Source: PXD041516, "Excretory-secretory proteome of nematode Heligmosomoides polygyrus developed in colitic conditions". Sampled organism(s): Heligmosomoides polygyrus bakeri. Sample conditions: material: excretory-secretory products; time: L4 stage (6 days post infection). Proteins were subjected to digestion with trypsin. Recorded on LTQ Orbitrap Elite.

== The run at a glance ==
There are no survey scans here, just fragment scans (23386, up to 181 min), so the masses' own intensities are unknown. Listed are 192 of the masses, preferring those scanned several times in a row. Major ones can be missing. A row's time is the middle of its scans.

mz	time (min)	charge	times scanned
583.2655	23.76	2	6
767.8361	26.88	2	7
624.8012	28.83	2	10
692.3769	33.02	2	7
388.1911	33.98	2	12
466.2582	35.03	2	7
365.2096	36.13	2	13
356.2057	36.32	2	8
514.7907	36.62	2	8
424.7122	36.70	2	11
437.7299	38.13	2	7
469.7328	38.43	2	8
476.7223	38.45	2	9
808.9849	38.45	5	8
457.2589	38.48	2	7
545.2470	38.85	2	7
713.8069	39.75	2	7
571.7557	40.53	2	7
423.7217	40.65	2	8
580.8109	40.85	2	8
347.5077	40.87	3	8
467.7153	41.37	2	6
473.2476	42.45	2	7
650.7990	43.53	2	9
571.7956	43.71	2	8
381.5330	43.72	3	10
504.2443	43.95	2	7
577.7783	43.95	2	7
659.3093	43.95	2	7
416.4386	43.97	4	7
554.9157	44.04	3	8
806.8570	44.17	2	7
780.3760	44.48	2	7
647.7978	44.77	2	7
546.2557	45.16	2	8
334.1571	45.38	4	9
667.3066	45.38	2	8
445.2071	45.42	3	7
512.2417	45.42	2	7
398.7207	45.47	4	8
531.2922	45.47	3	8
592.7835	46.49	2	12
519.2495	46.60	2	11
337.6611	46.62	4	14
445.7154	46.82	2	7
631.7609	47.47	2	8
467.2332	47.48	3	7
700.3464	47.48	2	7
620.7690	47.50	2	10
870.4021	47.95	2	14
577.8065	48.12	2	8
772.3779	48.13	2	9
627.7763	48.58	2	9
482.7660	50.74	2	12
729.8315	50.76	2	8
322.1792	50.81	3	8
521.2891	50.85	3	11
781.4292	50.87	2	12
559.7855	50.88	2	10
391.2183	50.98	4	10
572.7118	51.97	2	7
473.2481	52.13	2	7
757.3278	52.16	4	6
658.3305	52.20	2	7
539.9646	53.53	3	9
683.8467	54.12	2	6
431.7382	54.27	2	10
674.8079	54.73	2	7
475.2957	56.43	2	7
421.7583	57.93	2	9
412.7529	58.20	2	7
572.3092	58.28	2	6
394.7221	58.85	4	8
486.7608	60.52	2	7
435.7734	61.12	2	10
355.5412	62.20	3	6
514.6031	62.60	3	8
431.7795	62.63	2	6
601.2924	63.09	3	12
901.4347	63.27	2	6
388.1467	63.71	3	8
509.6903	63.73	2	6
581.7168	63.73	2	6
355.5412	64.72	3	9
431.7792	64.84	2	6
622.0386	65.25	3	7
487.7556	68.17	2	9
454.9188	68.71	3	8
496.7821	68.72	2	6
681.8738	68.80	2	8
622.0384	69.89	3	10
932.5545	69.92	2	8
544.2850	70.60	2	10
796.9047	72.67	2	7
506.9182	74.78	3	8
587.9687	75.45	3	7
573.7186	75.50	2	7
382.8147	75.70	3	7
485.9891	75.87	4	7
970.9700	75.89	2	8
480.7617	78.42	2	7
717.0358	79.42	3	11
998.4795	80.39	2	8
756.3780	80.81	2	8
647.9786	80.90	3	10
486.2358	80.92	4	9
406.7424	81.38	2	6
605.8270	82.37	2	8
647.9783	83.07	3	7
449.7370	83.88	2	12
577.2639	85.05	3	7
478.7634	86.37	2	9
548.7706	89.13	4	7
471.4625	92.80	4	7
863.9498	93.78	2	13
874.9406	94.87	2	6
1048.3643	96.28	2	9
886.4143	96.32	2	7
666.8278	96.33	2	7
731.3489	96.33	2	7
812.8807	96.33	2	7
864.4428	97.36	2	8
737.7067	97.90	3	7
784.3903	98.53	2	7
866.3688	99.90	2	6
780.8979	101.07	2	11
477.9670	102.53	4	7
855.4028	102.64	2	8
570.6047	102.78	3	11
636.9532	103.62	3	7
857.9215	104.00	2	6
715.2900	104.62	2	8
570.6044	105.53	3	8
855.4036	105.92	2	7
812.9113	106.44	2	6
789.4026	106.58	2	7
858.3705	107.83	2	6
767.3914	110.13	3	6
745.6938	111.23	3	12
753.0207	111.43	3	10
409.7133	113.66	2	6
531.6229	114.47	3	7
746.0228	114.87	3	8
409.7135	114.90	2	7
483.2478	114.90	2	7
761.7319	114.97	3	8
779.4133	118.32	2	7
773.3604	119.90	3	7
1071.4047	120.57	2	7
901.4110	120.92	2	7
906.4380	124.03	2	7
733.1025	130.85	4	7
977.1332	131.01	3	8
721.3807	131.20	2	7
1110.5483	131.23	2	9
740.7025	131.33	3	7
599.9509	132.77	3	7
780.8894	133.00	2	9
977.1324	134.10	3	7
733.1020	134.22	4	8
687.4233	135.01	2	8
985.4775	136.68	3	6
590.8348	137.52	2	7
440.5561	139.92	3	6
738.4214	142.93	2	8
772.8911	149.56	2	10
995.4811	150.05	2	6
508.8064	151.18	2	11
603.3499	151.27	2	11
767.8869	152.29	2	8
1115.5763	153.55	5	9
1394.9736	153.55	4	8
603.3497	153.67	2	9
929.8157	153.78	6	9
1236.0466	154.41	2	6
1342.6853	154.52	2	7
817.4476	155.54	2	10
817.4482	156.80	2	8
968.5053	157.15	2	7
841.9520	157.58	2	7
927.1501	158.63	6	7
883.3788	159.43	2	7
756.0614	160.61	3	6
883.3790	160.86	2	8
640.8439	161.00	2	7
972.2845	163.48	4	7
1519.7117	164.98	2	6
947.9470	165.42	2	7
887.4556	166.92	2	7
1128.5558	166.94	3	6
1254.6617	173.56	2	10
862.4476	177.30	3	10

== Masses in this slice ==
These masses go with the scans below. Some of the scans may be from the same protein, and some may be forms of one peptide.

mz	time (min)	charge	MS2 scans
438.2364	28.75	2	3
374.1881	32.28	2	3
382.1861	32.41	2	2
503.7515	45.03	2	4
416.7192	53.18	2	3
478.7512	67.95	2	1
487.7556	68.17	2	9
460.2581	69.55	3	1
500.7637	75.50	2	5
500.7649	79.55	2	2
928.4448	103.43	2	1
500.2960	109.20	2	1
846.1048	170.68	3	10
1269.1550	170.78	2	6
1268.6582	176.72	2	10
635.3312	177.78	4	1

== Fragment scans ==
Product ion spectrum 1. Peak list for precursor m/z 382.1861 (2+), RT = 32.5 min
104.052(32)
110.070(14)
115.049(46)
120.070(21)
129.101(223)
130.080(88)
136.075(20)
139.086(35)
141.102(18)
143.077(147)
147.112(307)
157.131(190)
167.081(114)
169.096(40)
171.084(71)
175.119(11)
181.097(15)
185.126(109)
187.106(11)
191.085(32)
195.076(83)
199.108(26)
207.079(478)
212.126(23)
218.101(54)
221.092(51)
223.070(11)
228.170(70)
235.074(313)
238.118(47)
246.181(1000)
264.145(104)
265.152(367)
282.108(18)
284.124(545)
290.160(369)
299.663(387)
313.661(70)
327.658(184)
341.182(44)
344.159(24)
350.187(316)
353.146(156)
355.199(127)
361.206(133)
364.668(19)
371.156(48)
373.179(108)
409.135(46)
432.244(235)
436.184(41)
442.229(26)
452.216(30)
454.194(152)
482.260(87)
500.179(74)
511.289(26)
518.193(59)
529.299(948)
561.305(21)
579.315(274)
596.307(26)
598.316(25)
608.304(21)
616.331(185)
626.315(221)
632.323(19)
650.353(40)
Fragment annotation:
* 104.052 = Imm-M
* 129.101 = y1-H2O+
* 141.102 = int PA-CO
* 147.112 = y1+
* 169.096 = int PA
* 207.079 = a2+
* 228.170 = y2-H2O+
* 235.074 = b2+
* 246.181 = y2+
* 265.152 = y5++
* 284.124 = int PAD
* 299.663 = y6-H2O++
* 350.187 = p-CH4SO++
* 361.206 = y3+
* 371.156 = int SPAD
* 373.179 = p-H2O++
* 432.244 = y4+
* 454.194 = b5-CH4SO+
* 500.179 = b5-H2O+
* 511.289 = y5-H2O+
* 518.193 = b5+
* 529.299 = y5+
* 598.316 = y6-H2O+
* 616.331 = y6+
Peptide: M(ox)SPADVK
Estimated confidence: firm
Could also be: none found
Source protein: a variant or close relative of GLOBIN domain-containing protein (HPBE_LOCUS8958, A0A183FNA3)

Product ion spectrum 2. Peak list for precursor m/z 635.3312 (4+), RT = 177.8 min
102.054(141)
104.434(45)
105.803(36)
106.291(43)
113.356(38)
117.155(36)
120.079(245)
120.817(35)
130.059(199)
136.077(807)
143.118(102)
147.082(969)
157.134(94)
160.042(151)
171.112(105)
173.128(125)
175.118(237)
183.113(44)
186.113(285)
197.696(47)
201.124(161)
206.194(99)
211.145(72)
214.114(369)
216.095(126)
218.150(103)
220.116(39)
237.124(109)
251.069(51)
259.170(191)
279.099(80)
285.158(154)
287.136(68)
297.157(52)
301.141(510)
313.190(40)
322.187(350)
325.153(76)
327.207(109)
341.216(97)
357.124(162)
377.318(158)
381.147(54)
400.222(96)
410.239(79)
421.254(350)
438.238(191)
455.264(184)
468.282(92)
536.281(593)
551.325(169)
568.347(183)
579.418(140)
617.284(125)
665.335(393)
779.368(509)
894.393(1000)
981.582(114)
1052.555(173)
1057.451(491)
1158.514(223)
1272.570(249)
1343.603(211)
Fragment annotation:
* 102.054 = Imm-E
* 120.079 = Imm-F
* 136.077 = Imm-Y
* 143.118 = a2+
* 171.112 = b2+
* 173.128 = int LS-CO
* 175.118 = y1+
* 183.113 = int LS-H2O
* 201.124 = int LS
* 279.099 = int YD
* 285.158 = b3+
* 287.136 = int ANT
* 322.187 = y2+
* 325.153 = b4-NH3+
* 400.222 = int SVNV
* 421.254 = y3+
* 438.238 = b5-NH3+
* 455.264 = b5+
* 536.281 = y4+
* 551.325 = b6-NH3+
* 568.347 = b6+
* 665.335 = y5+
* 779.368 = y6+
* 894.393 = y7+
* 981.582 = b10+
* 1057.451 = y8+
* 1158.514 = y9+
* 1272.570 = y10+
* 1343.603 = y11+
Peptide: LGNGLLLSVNVLANTYDNEDVFR with an M+2 precursor
Estimated confidence: good
Could also be: none found
Source protein: a variant or close relative of GLOBIN domain-containing protein (HPBE_LOCUS8958, A0A183FNA3)

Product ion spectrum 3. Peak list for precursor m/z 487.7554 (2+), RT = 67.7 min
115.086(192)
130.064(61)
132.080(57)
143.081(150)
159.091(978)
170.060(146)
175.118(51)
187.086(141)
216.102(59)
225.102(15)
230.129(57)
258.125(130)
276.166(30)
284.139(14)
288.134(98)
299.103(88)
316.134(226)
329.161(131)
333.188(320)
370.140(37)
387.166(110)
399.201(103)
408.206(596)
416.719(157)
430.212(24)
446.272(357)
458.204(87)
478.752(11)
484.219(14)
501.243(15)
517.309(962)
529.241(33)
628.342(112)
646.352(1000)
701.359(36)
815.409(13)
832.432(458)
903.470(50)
Fragment annotation:
* 115.086 = a2+
* 143.081 = b2+
* 159.091 = Imm-W
* 175.118 = y1+
* 230.129 = int AW-CO
* 258.125 = int AW
* 276.166 = y2+
* 329.161 = b3+
* 333.188 = y3+
* 387.166 = int AWE
* 408.206 = y7-NH3++
* 416.719 = y7++
* 430.212 = a4+
* 446.272 = y4+
* 458.204 = b4+
* 478.752 = p-H2O++
* 501.243 = a5+
* 517.309 = y5+
* 529.241 = b5+
* 628.342 = y6-H2O+
* 646.352 = y6+
* 815.409 = y7-NH3+
* 832.432 = y7+
* 903.470 = y8+
Peptide: AAWEALGTR
Estimated confidence: firm
Could also be: none found
Source protein: a variant or close relative of GLOBIN domain-containing protein (HPBE_LOCUS8958, A0A183FNA3)

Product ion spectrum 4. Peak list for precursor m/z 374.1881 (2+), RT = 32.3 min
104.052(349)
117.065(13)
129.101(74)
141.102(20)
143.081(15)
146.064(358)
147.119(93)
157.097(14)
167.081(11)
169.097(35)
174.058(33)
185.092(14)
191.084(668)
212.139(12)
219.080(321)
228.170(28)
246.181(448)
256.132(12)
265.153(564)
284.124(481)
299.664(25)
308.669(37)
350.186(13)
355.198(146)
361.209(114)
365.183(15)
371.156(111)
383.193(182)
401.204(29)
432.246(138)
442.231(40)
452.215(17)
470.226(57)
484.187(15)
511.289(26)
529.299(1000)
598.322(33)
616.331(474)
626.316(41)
Relative to scan 1, this peptide measures about 16.00 Da lighter. The peaks in common include that scan's y2+, y3+, y4+, y5+, y5++ and y6+. Moved by the same mass: scan 1's b2+ to 219.080.
Fragment annotation:
* 104.052 = Imm-M
* 129.101 = y1-H2O+
* 141.102 = int PA-CO
* 157.097 = int SP-CO
* 167.081 = int SP-H2O
* 169.097 = int PA
* 185.092 = int SP
* 191.084 = a2+
* 219.080 = b2+
* 228.170 = y2-H2O+
* 246.181 = y2+
* 265.153 = y5++
* 284.124 = int PAD
* 299.664 = y6-H2O++
* 308.669 = y6++
* 361.209 = y3+
* 365.183 = p-H2O++
* 371.156 = int SPAD
* 383.193 = int PADV
* 432.246 = y4+
* 484.187 = b5-H2O+
* 511.289 = y5-H2O+
* 529.299 = y5+
* 598.322 = y6-H2O+
* 616.331 = y6+
Peptide: MSPADVK
Estimated confidence: firm
Could also be: none found
Source protein: a variant or close relative of GLOBIN domain-containing protein (HPBE_LOCUS8958, A0A183FNA3)

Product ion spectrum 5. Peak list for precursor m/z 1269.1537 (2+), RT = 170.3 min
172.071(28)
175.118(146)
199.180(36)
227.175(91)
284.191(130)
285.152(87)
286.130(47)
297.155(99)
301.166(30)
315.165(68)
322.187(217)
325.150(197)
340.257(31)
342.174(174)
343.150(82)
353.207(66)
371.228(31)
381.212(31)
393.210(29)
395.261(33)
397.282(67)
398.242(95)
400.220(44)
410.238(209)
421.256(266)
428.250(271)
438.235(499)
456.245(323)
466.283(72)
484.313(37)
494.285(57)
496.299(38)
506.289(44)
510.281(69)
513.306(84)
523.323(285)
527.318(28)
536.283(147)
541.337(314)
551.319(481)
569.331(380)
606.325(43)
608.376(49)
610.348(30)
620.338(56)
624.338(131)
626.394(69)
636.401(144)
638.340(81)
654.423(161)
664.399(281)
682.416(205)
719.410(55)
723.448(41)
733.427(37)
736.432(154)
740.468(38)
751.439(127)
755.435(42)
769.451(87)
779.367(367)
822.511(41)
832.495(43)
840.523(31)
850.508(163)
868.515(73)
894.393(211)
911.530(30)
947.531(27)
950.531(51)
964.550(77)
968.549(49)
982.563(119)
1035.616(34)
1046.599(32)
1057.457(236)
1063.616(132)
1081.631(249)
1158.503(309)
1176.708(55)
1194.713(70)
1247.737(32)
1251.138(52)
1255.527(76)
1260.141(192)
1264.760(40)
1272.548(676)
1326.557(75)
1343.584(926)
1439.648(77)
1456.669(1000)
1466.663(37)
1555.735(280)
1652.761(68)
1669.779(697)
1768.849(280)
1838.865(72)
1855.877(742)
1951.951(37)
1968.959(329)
Fragment annotation:
* 175.118 = y1+
* 199.180 = int LL-CO
* 227.175 = int LL
* 322.187 = y2+
* 325.150 = b4-H2O+
* 340.257 = int LLL
* 397.282 = int GLLL
* 398.242 = int NVLA
* 400.220 = int SVNV
* 421.256 = y3+
* 428.250 = a5+
* 438.235 = b5-H2O+
* 456.245 = b5+
* 536.283 = y4+
* 541.337 = a6+
* 551.319 = b6-H2O+
* 569.331 = b6+
* 654.423 = a7+
* 664.399 = b7-H2O+
* 682.416 = b7+
* 751.439 = b8-H2O+
* 769.451 = b8+
* 779.367 = y6+
* 840.523 = a9+
* 850.508 = b9-H2O+
* 868.515 = b9+
* 894.393 = y7+
* 964.550 = b10-H2O+
* 982.563 = b10+
* 1057.457 = y8+
* 1063.616 = b11-H2O+
* 1081.631 = b11+
* 1158.503 = y9+
* 1176.708 = b12-H2O+
* 1194.713 = b12+
* 1247.737 = b13-H2O+
* 1255.527 = y10-NH3+
* 1260.141 = p-H2O++
* 1272.548 = y10+
* 1326.557 = y11-NH3+
* 1343.584 = y11+
* 1439.648 = y12-NH3+
* 1456.669 = y12+
* 1555.735 = y13+
* 1652.761 = y14-NH3+
* 1669.779 = y14+
* 1768.849 = y15+
* 1838.865 = y16-NH3+
* 1855.877 = y16+
* 1951.951 = y17-NH3+
* 1968.959 = y17+
Peptide: LGN(deam)GLLLSVNVLANTYDNEDVFR
Estimated confidence: speculative
Could also be: none found
Source protein: a variant or close relative of GLOBIN domain-containing protein (HPBE_LOCUS8958, A0A183FNA3), if the peptide is right

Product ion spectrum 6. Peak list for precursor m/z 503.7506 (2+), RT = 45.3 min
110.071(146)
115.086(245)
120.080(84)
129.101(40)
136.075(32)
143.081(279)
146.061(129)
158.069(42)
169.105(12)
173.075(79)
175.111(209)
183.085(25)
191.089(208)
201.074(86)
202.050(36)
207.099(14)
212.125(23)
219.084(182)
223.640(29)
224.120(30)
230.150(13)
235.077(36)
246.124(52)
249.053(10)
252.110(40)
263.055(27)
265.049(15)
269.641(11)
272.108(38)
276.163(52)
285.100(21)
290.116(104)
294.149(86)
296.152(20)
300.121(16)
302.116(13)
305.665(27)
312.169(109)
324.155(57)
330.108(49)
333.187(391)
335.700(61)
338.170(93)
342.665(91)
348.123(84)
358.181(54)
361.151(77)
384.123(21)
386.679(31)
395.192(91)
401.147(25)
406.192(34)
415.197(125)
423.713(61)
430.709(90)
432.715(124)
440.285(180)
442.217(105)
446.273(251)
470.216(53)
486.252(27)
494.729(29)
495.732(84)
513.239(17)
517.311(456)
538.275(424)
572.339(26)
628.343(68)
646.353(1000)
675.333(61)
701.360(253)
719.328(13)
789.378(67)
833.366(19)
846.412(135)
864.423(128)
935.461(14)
Compared with scan 3, the neutral mass is about 31.99 Da heavier. Shared peaks include that scan's b2+, y3+, y4+, y5+ and y6+. Shifted by that mass, divided by the ion's charge: scan 3's b3+ to 361.151, y7+ to 864.423, y7++ to 432.715, y8+ to 935.461.
Fragment annotation:
* 115.086 = a2+
* 143.081 = b2+
* 223.640 = y4++
* 290.116 = int AW(diox)
* 333.187 = y3+
* 361.151 = b3+
* 423.713 = y7-H2O++
* 432.715 = y7++
* 446.273 = y4+
* 517.311 = y5+
* 628.343 = y6-H2O+
* 646.353 = y6+
* 846.412 = y7-H2O+
* 864.423 = y7+
* 935.461 = y8+
Peptide: AAW(diox)EALGTR
Estimated confidence: good
Could also be: none found
Source protein: a variant or close relative of GLOBIN domain-containing protein (HPBE_LOCUS8958, A0A183FNA3)

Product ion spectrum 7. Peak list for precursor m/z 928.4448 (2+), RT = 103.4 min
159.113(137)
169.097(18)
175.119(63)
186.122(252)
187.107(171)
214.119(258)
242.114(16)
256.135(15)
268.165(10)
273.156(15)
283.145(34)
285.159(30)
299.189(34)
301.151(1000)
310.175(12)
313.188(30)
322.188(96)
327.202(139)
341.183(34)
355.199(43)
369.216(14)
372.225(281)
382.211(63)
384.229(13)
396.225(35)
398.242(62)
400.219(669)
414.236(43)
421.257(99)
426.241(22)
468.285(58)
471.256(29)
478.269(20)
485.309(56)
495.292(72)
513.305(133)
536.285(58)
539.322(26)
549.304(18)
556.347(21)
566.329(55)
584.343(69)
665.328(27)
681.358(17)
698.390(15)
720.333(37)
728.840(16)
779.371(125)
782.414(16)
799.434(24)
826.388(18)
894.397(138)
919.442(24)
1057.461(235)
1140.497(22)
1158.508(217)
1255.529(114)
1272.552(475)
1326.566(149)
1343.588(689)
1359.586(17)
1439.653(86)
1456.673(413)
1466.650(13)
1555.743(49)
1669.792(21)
Fragment annotation:
* 159.113 = a2+
* 169.097 = b2-H2O+
* 175.119 = y1+
* 186.122 = int VN-CO
* 187.107 = b2+
* 214.119 = int VN
* 273.156 = a3+
* 301.151 = b3+
* 313.188 = int VNV
* 322.188 = y2+
* 327.202 = int NVL
* 372.225 = a4+
* 382.211 = b4-H2O+
* 398.242 = int NVLA
* 400.219 = b4+
* 421.257 = y3+
* 485.309 = a5+
* 495.292 = b5-H2O+
* 513.305 = b5+
* 536.285 = y4+
* 556.347 = a6+
* 566.329 = b6-H2O+
* 584.343 = b6+
* 665.328 = y5+
* 681.358 = b7-NH3+
* 698.390 = b7+
* 720.333 = y12-NH3++
* 728.840 = y12++
* 779.371 = y6+
* 799.434 = b8+
* 826.388 = y14-H2O++
* 894.397 = y7+
* 919.442 = p-H2O++
* 1057.461 = y8+
* 1140.497 = y9-H2O+
* 1158.508 = y9+
* 1255.529 = y10-NH3+
* 1272.552 = y10+
* 1326.566 = y11-NH3+
* 1343.588 = y11+
* 1439.653 = y12-NH3+
* 1456.673 = y12+
* 1555.743 = y13+
* 1669.792 = y14+
Peptide: SVNVLANTYDNEDVFR
Estimated confidence: firm
Could also be: none found
Source protein: a variant or close relative of GLOBIN domain-containing protein (HPBE_LOCUS8958, A0A183FNA3)

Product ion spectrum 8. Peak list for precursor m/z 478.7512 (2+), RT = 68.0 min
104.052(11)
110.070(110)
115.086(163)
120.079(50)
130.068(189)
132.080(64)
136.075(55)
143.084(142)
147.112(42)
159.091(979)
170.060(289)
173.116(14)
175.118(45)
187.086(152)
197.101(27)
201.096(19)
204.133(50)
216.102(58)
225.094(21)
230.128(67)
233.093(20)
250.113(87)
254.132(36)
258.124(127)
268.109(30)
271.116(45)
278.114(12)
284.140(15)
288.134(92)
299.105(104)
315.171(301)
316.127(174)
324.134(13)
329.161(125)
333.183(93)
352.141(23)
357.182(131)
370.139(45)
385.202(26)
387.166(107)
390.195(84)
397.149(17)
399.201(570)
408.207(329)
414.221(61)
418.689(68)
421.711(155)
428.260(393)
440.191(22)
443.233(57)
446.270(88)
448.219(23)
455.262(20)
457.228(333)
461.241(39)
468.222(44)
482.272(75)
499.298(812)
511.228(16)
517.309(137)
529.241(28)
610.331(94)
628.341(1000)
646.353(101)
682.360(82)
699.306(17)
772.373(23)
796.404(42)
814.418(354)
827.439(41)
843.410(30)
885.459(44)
Against scan 3, the neutral mass is about 18.01 Da lighter. The peaks in common include scan 3's b2+, b3+, b5+ and y1+. Moved by the same mass: that scan's y4+ to 428.260, y5+ to 499.298, y6+ to 628.341, y7+ to 814.418, y8+ to 885.459.
Fragment annotation:
* 115.086 = a2+
* 143.084 = b2+
* 159.091 = Imm-W
* 175.118 = y1+
* 230.128 = int AW-CO
* 258.124 = int AW
* 288.134 = int WE-CO
* 316.127 = int WE
* 329.161 = b3+
* 387.166 = int AWE
* 399.201 = y7-NH3++
* 428.260 = y4+
* 440.191 = b4-H2O+
* 443.233 = y8++
* 482.272 = y5-NH3+
* 499.298 = y5+
* 511.228 = b5-H2O+
* 529.241 = b5+
* 610.331 = y6-H2O+
* 628.341 = y6+
* 796.404 = y7-H2O+
* 814.418 = y7+
* 885.459 = y8+
Peptide: AAWEALGT(-h2o)R
Estimated confidence: good
Could also be: none found
Source protein: a variant or close relative of GLOBIN domain-containing protein (HPBE_LOCUS8958, A0A183FNA3)

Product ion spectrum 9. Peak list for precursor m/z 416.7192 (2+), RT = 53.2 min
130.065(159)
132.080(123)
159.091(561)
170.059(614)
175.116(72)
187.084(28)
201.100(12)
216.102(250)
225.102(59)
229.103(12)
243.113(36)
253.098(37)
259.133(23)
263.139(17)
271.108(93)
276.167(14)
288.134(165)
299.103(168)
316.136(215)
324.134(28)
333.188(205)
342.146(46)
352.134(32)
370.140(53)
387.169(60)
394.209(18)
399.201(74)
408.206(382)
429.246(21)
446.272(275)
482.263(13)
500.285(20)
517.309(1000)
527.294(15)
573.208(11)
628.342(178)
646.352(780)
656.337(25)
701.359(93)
Compared with scan 3, the neutral mass is about 142.07 Da lighter. Shared peaks include that scan's y1+, y2+, y3+, y4+, y5+ and y6+. Moved by the same mass: scan 3's b5+ to 387.169 (b3+ here).
Fragment annotation:
* 159.091 = Imm-W
* 175.116 = y1+
* 276.167 = y2+
* 288.134 = a2+
* 333.188 = y3+
* 387.169 = b3+
* 408.206 = p-NH3++
* 429.246 = y4-NH3+
* 446.272 = y4+
* 500.285 = y5-NH3+
* 517.309 = y5+
* 628.342 = y6-H2O+
* 646.352 = y6+
Peptide: WEALGTR
Estimated confidence: firm
Could also be: none found
Source protein: a variant or close relative of GLOBIN domain-containing protein (HPBE_LOCUS8958, A0A183FNA3)

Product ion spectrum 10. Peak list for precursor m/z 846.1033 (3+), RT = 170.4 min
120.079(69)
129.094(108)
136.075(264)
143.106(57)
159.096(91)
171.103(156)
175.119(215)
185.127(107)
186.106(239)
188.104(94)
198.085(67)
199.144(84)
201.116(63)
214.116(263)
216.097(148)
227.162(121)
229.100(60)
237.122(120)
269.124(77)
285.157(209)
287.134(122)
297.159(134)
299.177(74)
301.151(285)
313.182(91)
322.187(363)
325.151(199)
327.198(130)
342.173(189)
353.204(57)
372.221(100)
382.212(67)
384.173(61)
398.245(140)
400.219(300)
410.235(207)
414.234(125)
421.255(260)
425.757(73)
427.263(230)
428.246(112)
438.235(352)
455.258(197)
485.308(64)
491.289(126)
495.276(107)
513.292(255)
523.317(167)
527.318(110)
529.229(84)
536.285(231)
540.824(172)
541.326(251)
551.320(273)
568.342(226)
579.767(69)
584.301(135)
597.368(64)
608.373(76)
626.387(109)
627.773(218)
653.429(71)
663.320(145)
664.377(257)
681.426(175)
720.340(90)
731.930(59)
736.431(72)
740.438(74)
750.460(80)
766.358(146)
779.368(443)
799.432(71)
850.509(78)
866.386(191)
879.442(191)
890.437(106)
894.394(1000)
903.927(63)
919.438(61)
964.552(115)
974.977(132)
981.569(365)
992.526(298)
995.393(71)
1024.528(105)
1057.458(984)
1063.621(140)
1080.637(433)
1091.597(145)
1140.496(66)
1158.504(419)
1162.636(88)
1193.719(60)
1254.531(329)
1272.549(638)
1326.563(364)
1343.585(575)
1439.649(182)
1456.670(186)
Compared with scan 7, the neutral mass is about 680.41 Da heavier. Recurring here: that scan's y4+, y6+, y7+, y8+, y9+, y10+, y11+ and y12+. Shifted by that mass: scan 7's b3+ to 981.569 (b10+ here), b4+ to 1080.637 (b11+ here), b5+ to 1193.719 (b12+ here).
Fragment annotation:
* 120.079 = Imm-F
* 136.075 = Imm-Y
* 175.119 = y1+
* 185.127 = int LA
* 188.104 = int NT-CO
* 216.097 = int NT
* 269.124 = int ANT-H2O
* 285.157 = b3+
* 287.134 = int ANT
* 301.151 = int SVN
* 322.187 = y2+
* 325.151 = b4-NH3+
* 342.173 = b4+
* 400.219 = int SVNV
* 414.234 = int LSVN
* 421.255 = y3+
* 427.263 = a5+
* 438.235 = b5-NH3+
* 455.258 = b5+
* 529.229 = y8++
* 536.285 = y4+
* 551.320 = b6-NH3+
* 568.342 = b6+
* 627.773 = y10-H2O++
* 681.426 = b7+
* 750.460 = b8-H2O+
* 779.368 = y6+
* 850.509 = b9-NH3+
* 894.394 = y7+
* 919.438 = y16-H2O++
* 964.552 = b10-NH3+
* 981.569 = b10+
* 1057.458 = y8+
* 1063.621 = b11-NH3+
* 1080.637 = b11+
* 1140.496 = y9-H2O+
* 1158.504 = y9+
* 1193.719 = b12+
* 1254.531 = y10-H2O+
* 1272.549 = y10+
* 1326.563 = y11-NH3+
* 1343.585 = y11+
* 1439.649 = y12-NH3+
* 1456.670 = y12+
Peptide: LGNGLLLSVNVLANTYDNEDVFR
Estimated confidence: firm
Could also be: none found
Source protein: a variant or close relative of GLOBIN domain-containing protein (HPBE_LOCUS8958, A0A183FNA3)

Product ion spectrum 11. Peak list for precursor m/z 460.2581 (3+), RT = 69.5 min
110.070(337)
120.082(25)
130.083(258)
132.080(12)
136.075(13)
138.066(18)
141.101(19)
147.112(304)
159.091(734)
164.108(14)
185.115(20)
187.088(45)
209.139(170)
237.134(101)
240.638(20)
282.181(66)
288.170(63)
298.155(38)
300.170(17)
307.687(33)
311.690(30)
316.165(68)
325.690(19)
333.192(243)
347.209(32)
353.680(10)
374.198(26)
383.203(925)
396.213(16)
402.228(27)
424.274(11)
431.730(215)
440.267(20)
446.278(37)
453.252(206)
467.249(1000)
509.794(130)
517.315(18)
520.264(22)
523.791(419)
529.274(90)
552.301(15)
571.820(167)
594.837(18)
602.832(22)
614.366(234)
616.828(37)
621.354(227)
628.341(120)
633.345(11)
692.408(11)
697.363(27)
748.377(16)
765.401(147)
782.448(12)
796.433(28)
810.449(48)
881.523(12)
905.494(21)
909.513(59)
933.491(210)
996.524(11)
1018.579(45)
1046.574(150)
Fragment annotation:
* 110.070 = Imm-H
* 147.112 = y1+
* 159.091 = Imm-W
* 209.139 = a2+
* 237.134 = b2+
* 240.638 = b4++
* 282.181 = int PAL
* 300.170 = int LW
* 307.687 = y5++
* 316.165 = y2-NH3+
* 325.690 = b6++
* 333.192 = y2+
* 374.198 = b7-H2O++
* 383.203 = b7++
* 431.730 = b8++
* 446.278 = y3+
* 467.249 = b9++
* 517.315 = y4+
* 520.264 = b5-NH3+
* 523.791 = b10++
* 571.820 = y10++
* 614.366 = y5+
* 616.828 = b11++
* 621.354 = y11++
* 633.345 = b6-NH3+
* 748.377 = b7-NH3+
* 765.401 = b7+
* 905.494 = a9+
* 933.491 = b9+
* 1018.579 = a10+
* 1046.574 = b10+
Peptide: HVSRGLDPALWK
Estimated confidence: firm
Could also be: none found
Source protein: a variant or close relative of GLOBIN domain-containing protein (HPBE_LOCUS8958, A0A183FNA3)

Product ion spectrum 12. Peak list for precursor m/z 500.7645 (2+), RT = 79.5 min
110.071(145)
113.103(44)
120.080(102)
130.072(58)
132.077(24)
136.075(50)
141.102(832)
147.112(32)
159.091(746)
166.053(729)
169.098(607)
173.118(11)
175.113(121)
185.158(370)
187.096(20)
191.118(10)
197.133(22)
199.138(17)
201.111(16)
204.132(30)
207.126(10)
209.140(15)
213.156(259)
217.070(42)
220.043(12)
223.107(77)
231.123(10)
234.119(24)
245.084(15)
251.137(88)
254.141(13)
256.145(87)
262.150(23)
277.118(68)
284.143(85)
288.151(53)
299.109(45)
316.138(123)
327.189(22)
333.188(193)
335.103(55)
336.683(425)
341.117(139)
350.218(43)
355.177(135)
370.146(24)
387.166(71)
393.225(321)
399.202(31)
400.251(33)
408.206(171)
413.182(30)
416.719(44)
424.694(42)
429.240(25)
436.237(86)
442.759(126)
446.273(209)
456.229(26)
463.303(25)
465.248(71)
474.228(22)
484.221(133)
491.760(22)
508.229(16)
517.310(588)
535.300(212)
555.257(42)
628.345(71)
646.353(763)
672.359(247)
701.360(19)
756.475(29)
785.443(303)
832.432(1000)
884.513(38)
Relative to scan 3, the neutral mass is about 26.02 Da heavier. Recurring here: scan 3's y3+, y4+, y5+, y6+, y7+ and y7++. Shifted by that mass: that scan's b2+ to 169.098, b3+ to 355.177, b4+ to 484.221, b5+ to 555.257.
Fragment annotation:
* 141.102 = a2+
* 159.091 = Imm-W
* 169.098 = b2+
* 333.188 = y3+
* 355.177 = b3+
* 387.166 = int AWE
* 408.206 = y7-NH3++
* 416.719 = y7++
* 446.273 = y4+
* 484.221 = b4+
* 491.760 = p-H2O++
* 517.310 = y5+
* 555.257 = b5+
* 628.345 = y6-H2O+
* 646.353 = y6+
* 832.432 = y7+
Peptide: (+26)-AAWEALGTR
Estimated confidence: good
Could also be: none found
Source protein: a variant or close relative of GLOBIN domain-containing protein (HPBE_LOCUS8958, A0A183FNA3)

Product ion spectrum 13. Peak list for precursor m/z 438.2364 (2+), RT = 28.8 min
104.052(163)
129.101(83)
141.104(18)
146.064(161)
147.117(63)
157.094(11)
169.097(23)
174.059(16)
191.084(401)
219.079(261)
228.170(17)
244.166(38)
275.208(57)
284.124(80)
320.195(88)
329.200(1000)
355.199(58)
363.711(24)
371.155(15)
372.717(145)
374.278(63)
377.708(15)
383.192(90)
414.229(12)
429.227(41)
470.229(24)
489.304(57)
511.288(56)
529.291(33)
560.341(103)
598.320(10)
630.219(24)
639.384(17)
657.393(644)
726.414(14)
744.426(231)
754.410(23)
Compared with scan 4, the neutral mass is about 128.10 Da heavier. Recurring here: that scan's b2+. Moved by the same mass, divided by the ion's charge: scan 4's y2+ to 374.278 (y3+ here), y3+ to 489.304 (y4+ here), y4+ to 560.341 (y5+ here), y5+ to 657.393 (y6+ here), y5++ to 329.200 (y6++ here).
Fragment annotation:
* 104.052 = Imm-M
* 129.101 = y1-H2O+
* 141.104 = int PA-CO
* 169.097 = int PA
* 191.084 = a2+
* 219.079 = b2+
* 228.170 = int VK
* 275.208 = y2+
* 284.124 = int PAD
* 320.195 = y6-H2O++
* 329.200 = y6++
* 363.711 = y7-H2O++
* 371.155 = int SPAD
* 372.717 = y7++
* 374.278 = y3+
* 383.192 = int PADV
* 489.304 = y4+
* 511.288 = int PADVK
* 560.341 = y5+
* 639.384 = y6-H2O+
* 657.393 = y6+
* 726.414 = y7-H2O+
* 744.426 = y7+
Peptide: MSPADVKK
Estimated confidence: firm
Could also be: none found
Source protein: a variant or close relative of GLOBIN domain-containing protein (HPBE_LOCUS8958, A0A183FNA3)

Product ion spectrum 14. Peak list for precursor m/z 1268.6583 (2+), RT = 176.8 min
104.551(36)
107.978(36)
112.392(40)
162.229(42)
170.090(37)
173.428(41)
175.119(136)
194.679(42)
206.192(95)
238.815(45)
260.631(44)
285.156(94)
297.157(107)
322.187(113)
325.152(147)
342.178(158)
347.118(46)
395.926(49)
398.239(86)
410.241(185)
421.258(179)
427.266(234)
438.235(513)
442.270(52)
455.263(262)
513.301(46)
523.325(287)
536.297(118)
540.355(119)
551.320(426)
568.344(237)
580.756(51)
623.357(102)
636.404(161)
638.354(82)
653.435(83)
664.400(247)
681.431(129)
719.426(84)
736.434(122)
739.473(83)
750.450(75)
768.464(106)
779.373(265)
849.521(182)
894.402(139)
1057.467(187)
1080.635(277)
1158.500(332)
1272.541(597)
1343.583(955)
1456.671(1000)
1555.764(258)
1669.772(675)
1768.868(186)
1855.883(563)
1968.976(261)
Same neutral mass as scan 10, in a different charge state, but 6 min later. The peaks in common include scan 10's y3+, y6+, y7+, y8+, y9+, y10+, y11+ and y12+.
Fragment annotation:
* 175.119 = y1+
* 285.156 = b3+
* 322.187 = y2+
* 325.152 = b4-NH3+
* 342.178 = b4+
* 398.239 = int NGLL
* 421.258 = y3+
* 427.266 = a5+
* 438.235 = b5-NH3+
* 455.263 = b5+
* 540.355 = a6+
* 551.320 = b6-NH3+
* 568.344 = b6+
* 653.435 = a7+
* 664.400 = b7-NH3+
* 681.431 = b7+
* 750.450 = b8-H2O+
* 768.464 = b8+
* 779.373 = y6+
* 849.521 = b9-H2O+
* 894.402 = y7+
* 1057.467 = y8+
* 1080.635 = b11+
* 1158.500 = y9+
* 1272.541 = y10+
* 1343.583 = y11+
* 1456.671 = y12+
* 1555.764 = y13+
* 1669.772 = y14+
* 1768.868 = y15+
* 1855.883 = y16+
* 1968.976 = y17+
Peptide: LGNGLLLSVNVLANTYDNEDVFR
Estimated confidence: firm
Could also be: none found
Source protein: a variant or close relative of GLOBIN domain-containing protein (HPBE_LOCUS8958, A0A183FNA3)

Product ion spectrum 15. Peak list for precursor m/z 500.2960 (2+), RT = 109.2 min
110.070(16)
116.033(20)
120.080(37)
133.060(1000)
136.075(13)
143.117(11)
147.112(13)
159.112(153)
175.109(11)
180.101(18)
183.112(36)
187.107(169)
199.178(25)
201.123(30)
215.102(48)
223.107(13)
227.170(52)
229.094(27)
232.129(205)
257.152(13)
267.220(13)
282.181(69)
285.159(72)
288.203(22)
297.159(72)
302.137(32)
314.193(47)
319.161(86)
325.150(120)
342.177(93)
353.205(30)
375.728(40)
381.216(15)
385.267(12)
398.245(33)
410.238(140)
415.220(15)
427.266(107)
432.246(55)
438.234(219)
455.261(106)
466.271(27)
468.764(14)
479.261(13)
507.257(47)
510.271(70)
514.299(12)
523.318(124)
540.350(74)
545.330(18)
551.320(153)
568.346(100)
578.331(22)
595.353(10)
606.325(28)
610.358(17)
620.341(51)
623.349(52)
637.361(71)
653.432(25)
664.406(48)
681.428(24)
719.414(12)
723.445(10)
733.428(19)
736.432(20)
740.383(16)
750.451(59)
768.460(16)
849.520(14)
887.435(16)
Against scan 10, the neutral mass is about 1536.71 Da lighter. Shared peaks include scan 10's b3+, b4+, b5+, b6+ and b7+.
Fragment annotation:
* 116.033 = y1-NH3+
* 133.060 = y1+
* 143.117 = a2+
* 159.112 = int SV-CO
* 183.112 = int LS-H2O
* 187.107 = int SV
* 201.123 = int LS
* 215.102 = y2-NH3+
* 229.094 = int GNG
* 232.129 = y2+
* 285.159 = b3+
* 302.137 = y3-NH3+
* 319.161 = y3+
* 325.150 = b4-NH3+
* 342.177 = b4+
* 415.220 = y4-NH3+
* 427.266 = a5+
* 432.246 = y4+
* 438.234 = b5-NH3+
* 455.261 = b5+
* 540.350 = a6+
* 545.330 = y5+
* 551.320 = b6-NH3+
* 568.346 = b6+
* 653.432 = a7+
* 664.406 = b7-NH3+
* 681.428 = b7+
* 750.451 = b8-H2O+
* 768.460 = b8+
* 849.520 = b9-H2O+
Peptide: LGNGLLLSVN
Estimated confidence: firm
Could also be: none found
Source protein: a variant or close relative of GLOBIN domain-containing protein (HPBE_LOCUS8958, A0A183FNA3)

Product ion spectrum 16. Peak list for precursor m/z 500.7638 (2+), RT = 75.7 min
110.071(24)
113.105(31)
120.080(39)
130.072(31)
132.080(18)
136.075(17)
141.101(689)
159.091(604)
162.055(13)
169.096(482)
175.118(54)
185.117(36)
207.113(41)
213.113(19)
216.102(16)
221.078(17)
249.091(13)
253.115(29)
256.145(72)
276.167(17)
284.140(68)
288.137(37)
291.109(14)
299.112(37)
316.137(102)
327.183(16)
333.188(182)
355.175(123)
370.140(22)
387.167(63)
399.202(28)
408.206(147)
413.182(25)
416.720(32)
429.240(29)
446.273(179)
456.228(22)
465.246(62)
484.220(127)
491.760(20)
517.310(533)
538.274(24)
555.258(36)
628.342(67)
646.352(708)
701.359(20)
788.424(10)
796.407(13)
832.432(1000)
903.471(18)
Same precursor as scan 12, but 4 min earlier. Recurring here: scan 12's b4+, b5+, y3+, y4+, y5+, y6+, y7+ and y7++.
Fragment annotation:
* 141.101 = a2+
* 159.091 = Imm-W
* 169.096 = b2+
* 175.118 = y1+
* 276.167 = y2+
* 327.183 = a3+
* 333.188 = y3+
* 355.175 = b3+
* 387.167 = int AWE
* 408.206 = y7-NH3++
* 416.720 = y7++
* 446.273 = y4+
* 456.228 = a4+
* 484.220 = b4+
* 491.760 = p-H2O++
* 517.310 = y5+
* 555.258 = b5+
* 628.342 = y6-H2O+
* 646.352 = y6+
* 832.432 = y7+
* 903.471 = y8+
Peptide: (+26)-AAWEALGTR
Estimated confidence: good
Could also be: none found
Source protein: a variant or close relative of GLOBIN domain-containing protein (HPBE_LOCUS8958, A0A183FNA3)

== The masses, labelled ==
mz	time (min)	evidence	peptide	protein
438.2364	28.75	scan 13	MSPADVKK	a variant or close relative of GLOBIN domain-containing protein (A0A183FNA3)
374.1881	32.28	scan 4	MSPADVK	a variant or close relative of GLOBIN domain-containing protein (A0A183FNA3)
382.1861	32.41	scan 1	M(ox)SPADVK	a variant or close relative of GLOBIN domain-containing protein (A0A183FNA3)
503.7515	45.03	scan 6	AAW(diox)EALGTR	a variant or close relative of GLOBIN domain-containing protein (A0A183FNA3)
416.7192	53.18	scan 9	WEALGTR	a variant or close relative of GLOBIN domain-containing protein (A0A183FNA3)
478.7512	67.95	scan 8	AAWEALGT(-h2o)R	a variant or close relative of GLOBIN domain-containing protein (A0A183FNA3)
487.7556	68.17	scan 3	AAWEALGTR	a variant or close relative of GLOBIN domain-containing protein (A0A183FNA3)
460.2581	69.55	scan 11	HVSRGLDPALWK	a variant or close relative of GLOBIN domain-containing protein (A0A183FNA3)
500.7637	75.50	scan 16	(+26)-AAWEALGTR	a variant or close relative of GLOBIN domain-containing protein (A0A183FNA3)
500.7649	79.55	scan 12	(+26)-AAWEALGTR	a variant or close relative of GLOBIN domain-containing protein (A0A183FNA3)
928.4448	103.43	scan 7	SVNVLANTYDNEDVFR	a variant or close relative of GLOBIN domain-containing protein (A0A183FNA3)
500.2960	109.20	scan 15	LGNGLLLSVN	a variant or close relative of GLOBIN domain-containing protein (A0A183FNA3)
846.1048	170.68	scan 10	LGNGLLLSVNVLANTYDNEDVFR	a variant or close relative of GLOBIN domain-containing protein (A0A183FNA3)
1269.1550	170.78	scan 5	LGN(deam)GLLLSVNVLANTYDNEDVFR (only a guess)	a variant or close relative of GLOBIN domain-containing protein (A0A183FNA3), if the peptide is right
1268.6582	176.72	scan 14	LGNGLLLSVNVLANTYDNEDVFR	a variant or close relative of GLOBIN domain-containing protein (A0A183FNA3)
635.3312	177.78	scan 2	LGNGLLLSVNVLANTYDNEDVFR with an M+2 precursor	a variant or close relative of GLOBIN domain-containing protein (A0A183FNA3)

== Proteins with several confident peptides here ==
- Scans 1, 2, 3, 4, 6, 7, 8, 9, 10, 11, 12, 13, 14, 15 and 16: 8 peptides of GLOBIN domain-containing protein (HPBE_LOCUS8958, A0A183FNA3) or of its close relatives. Scan 5 may belong here too.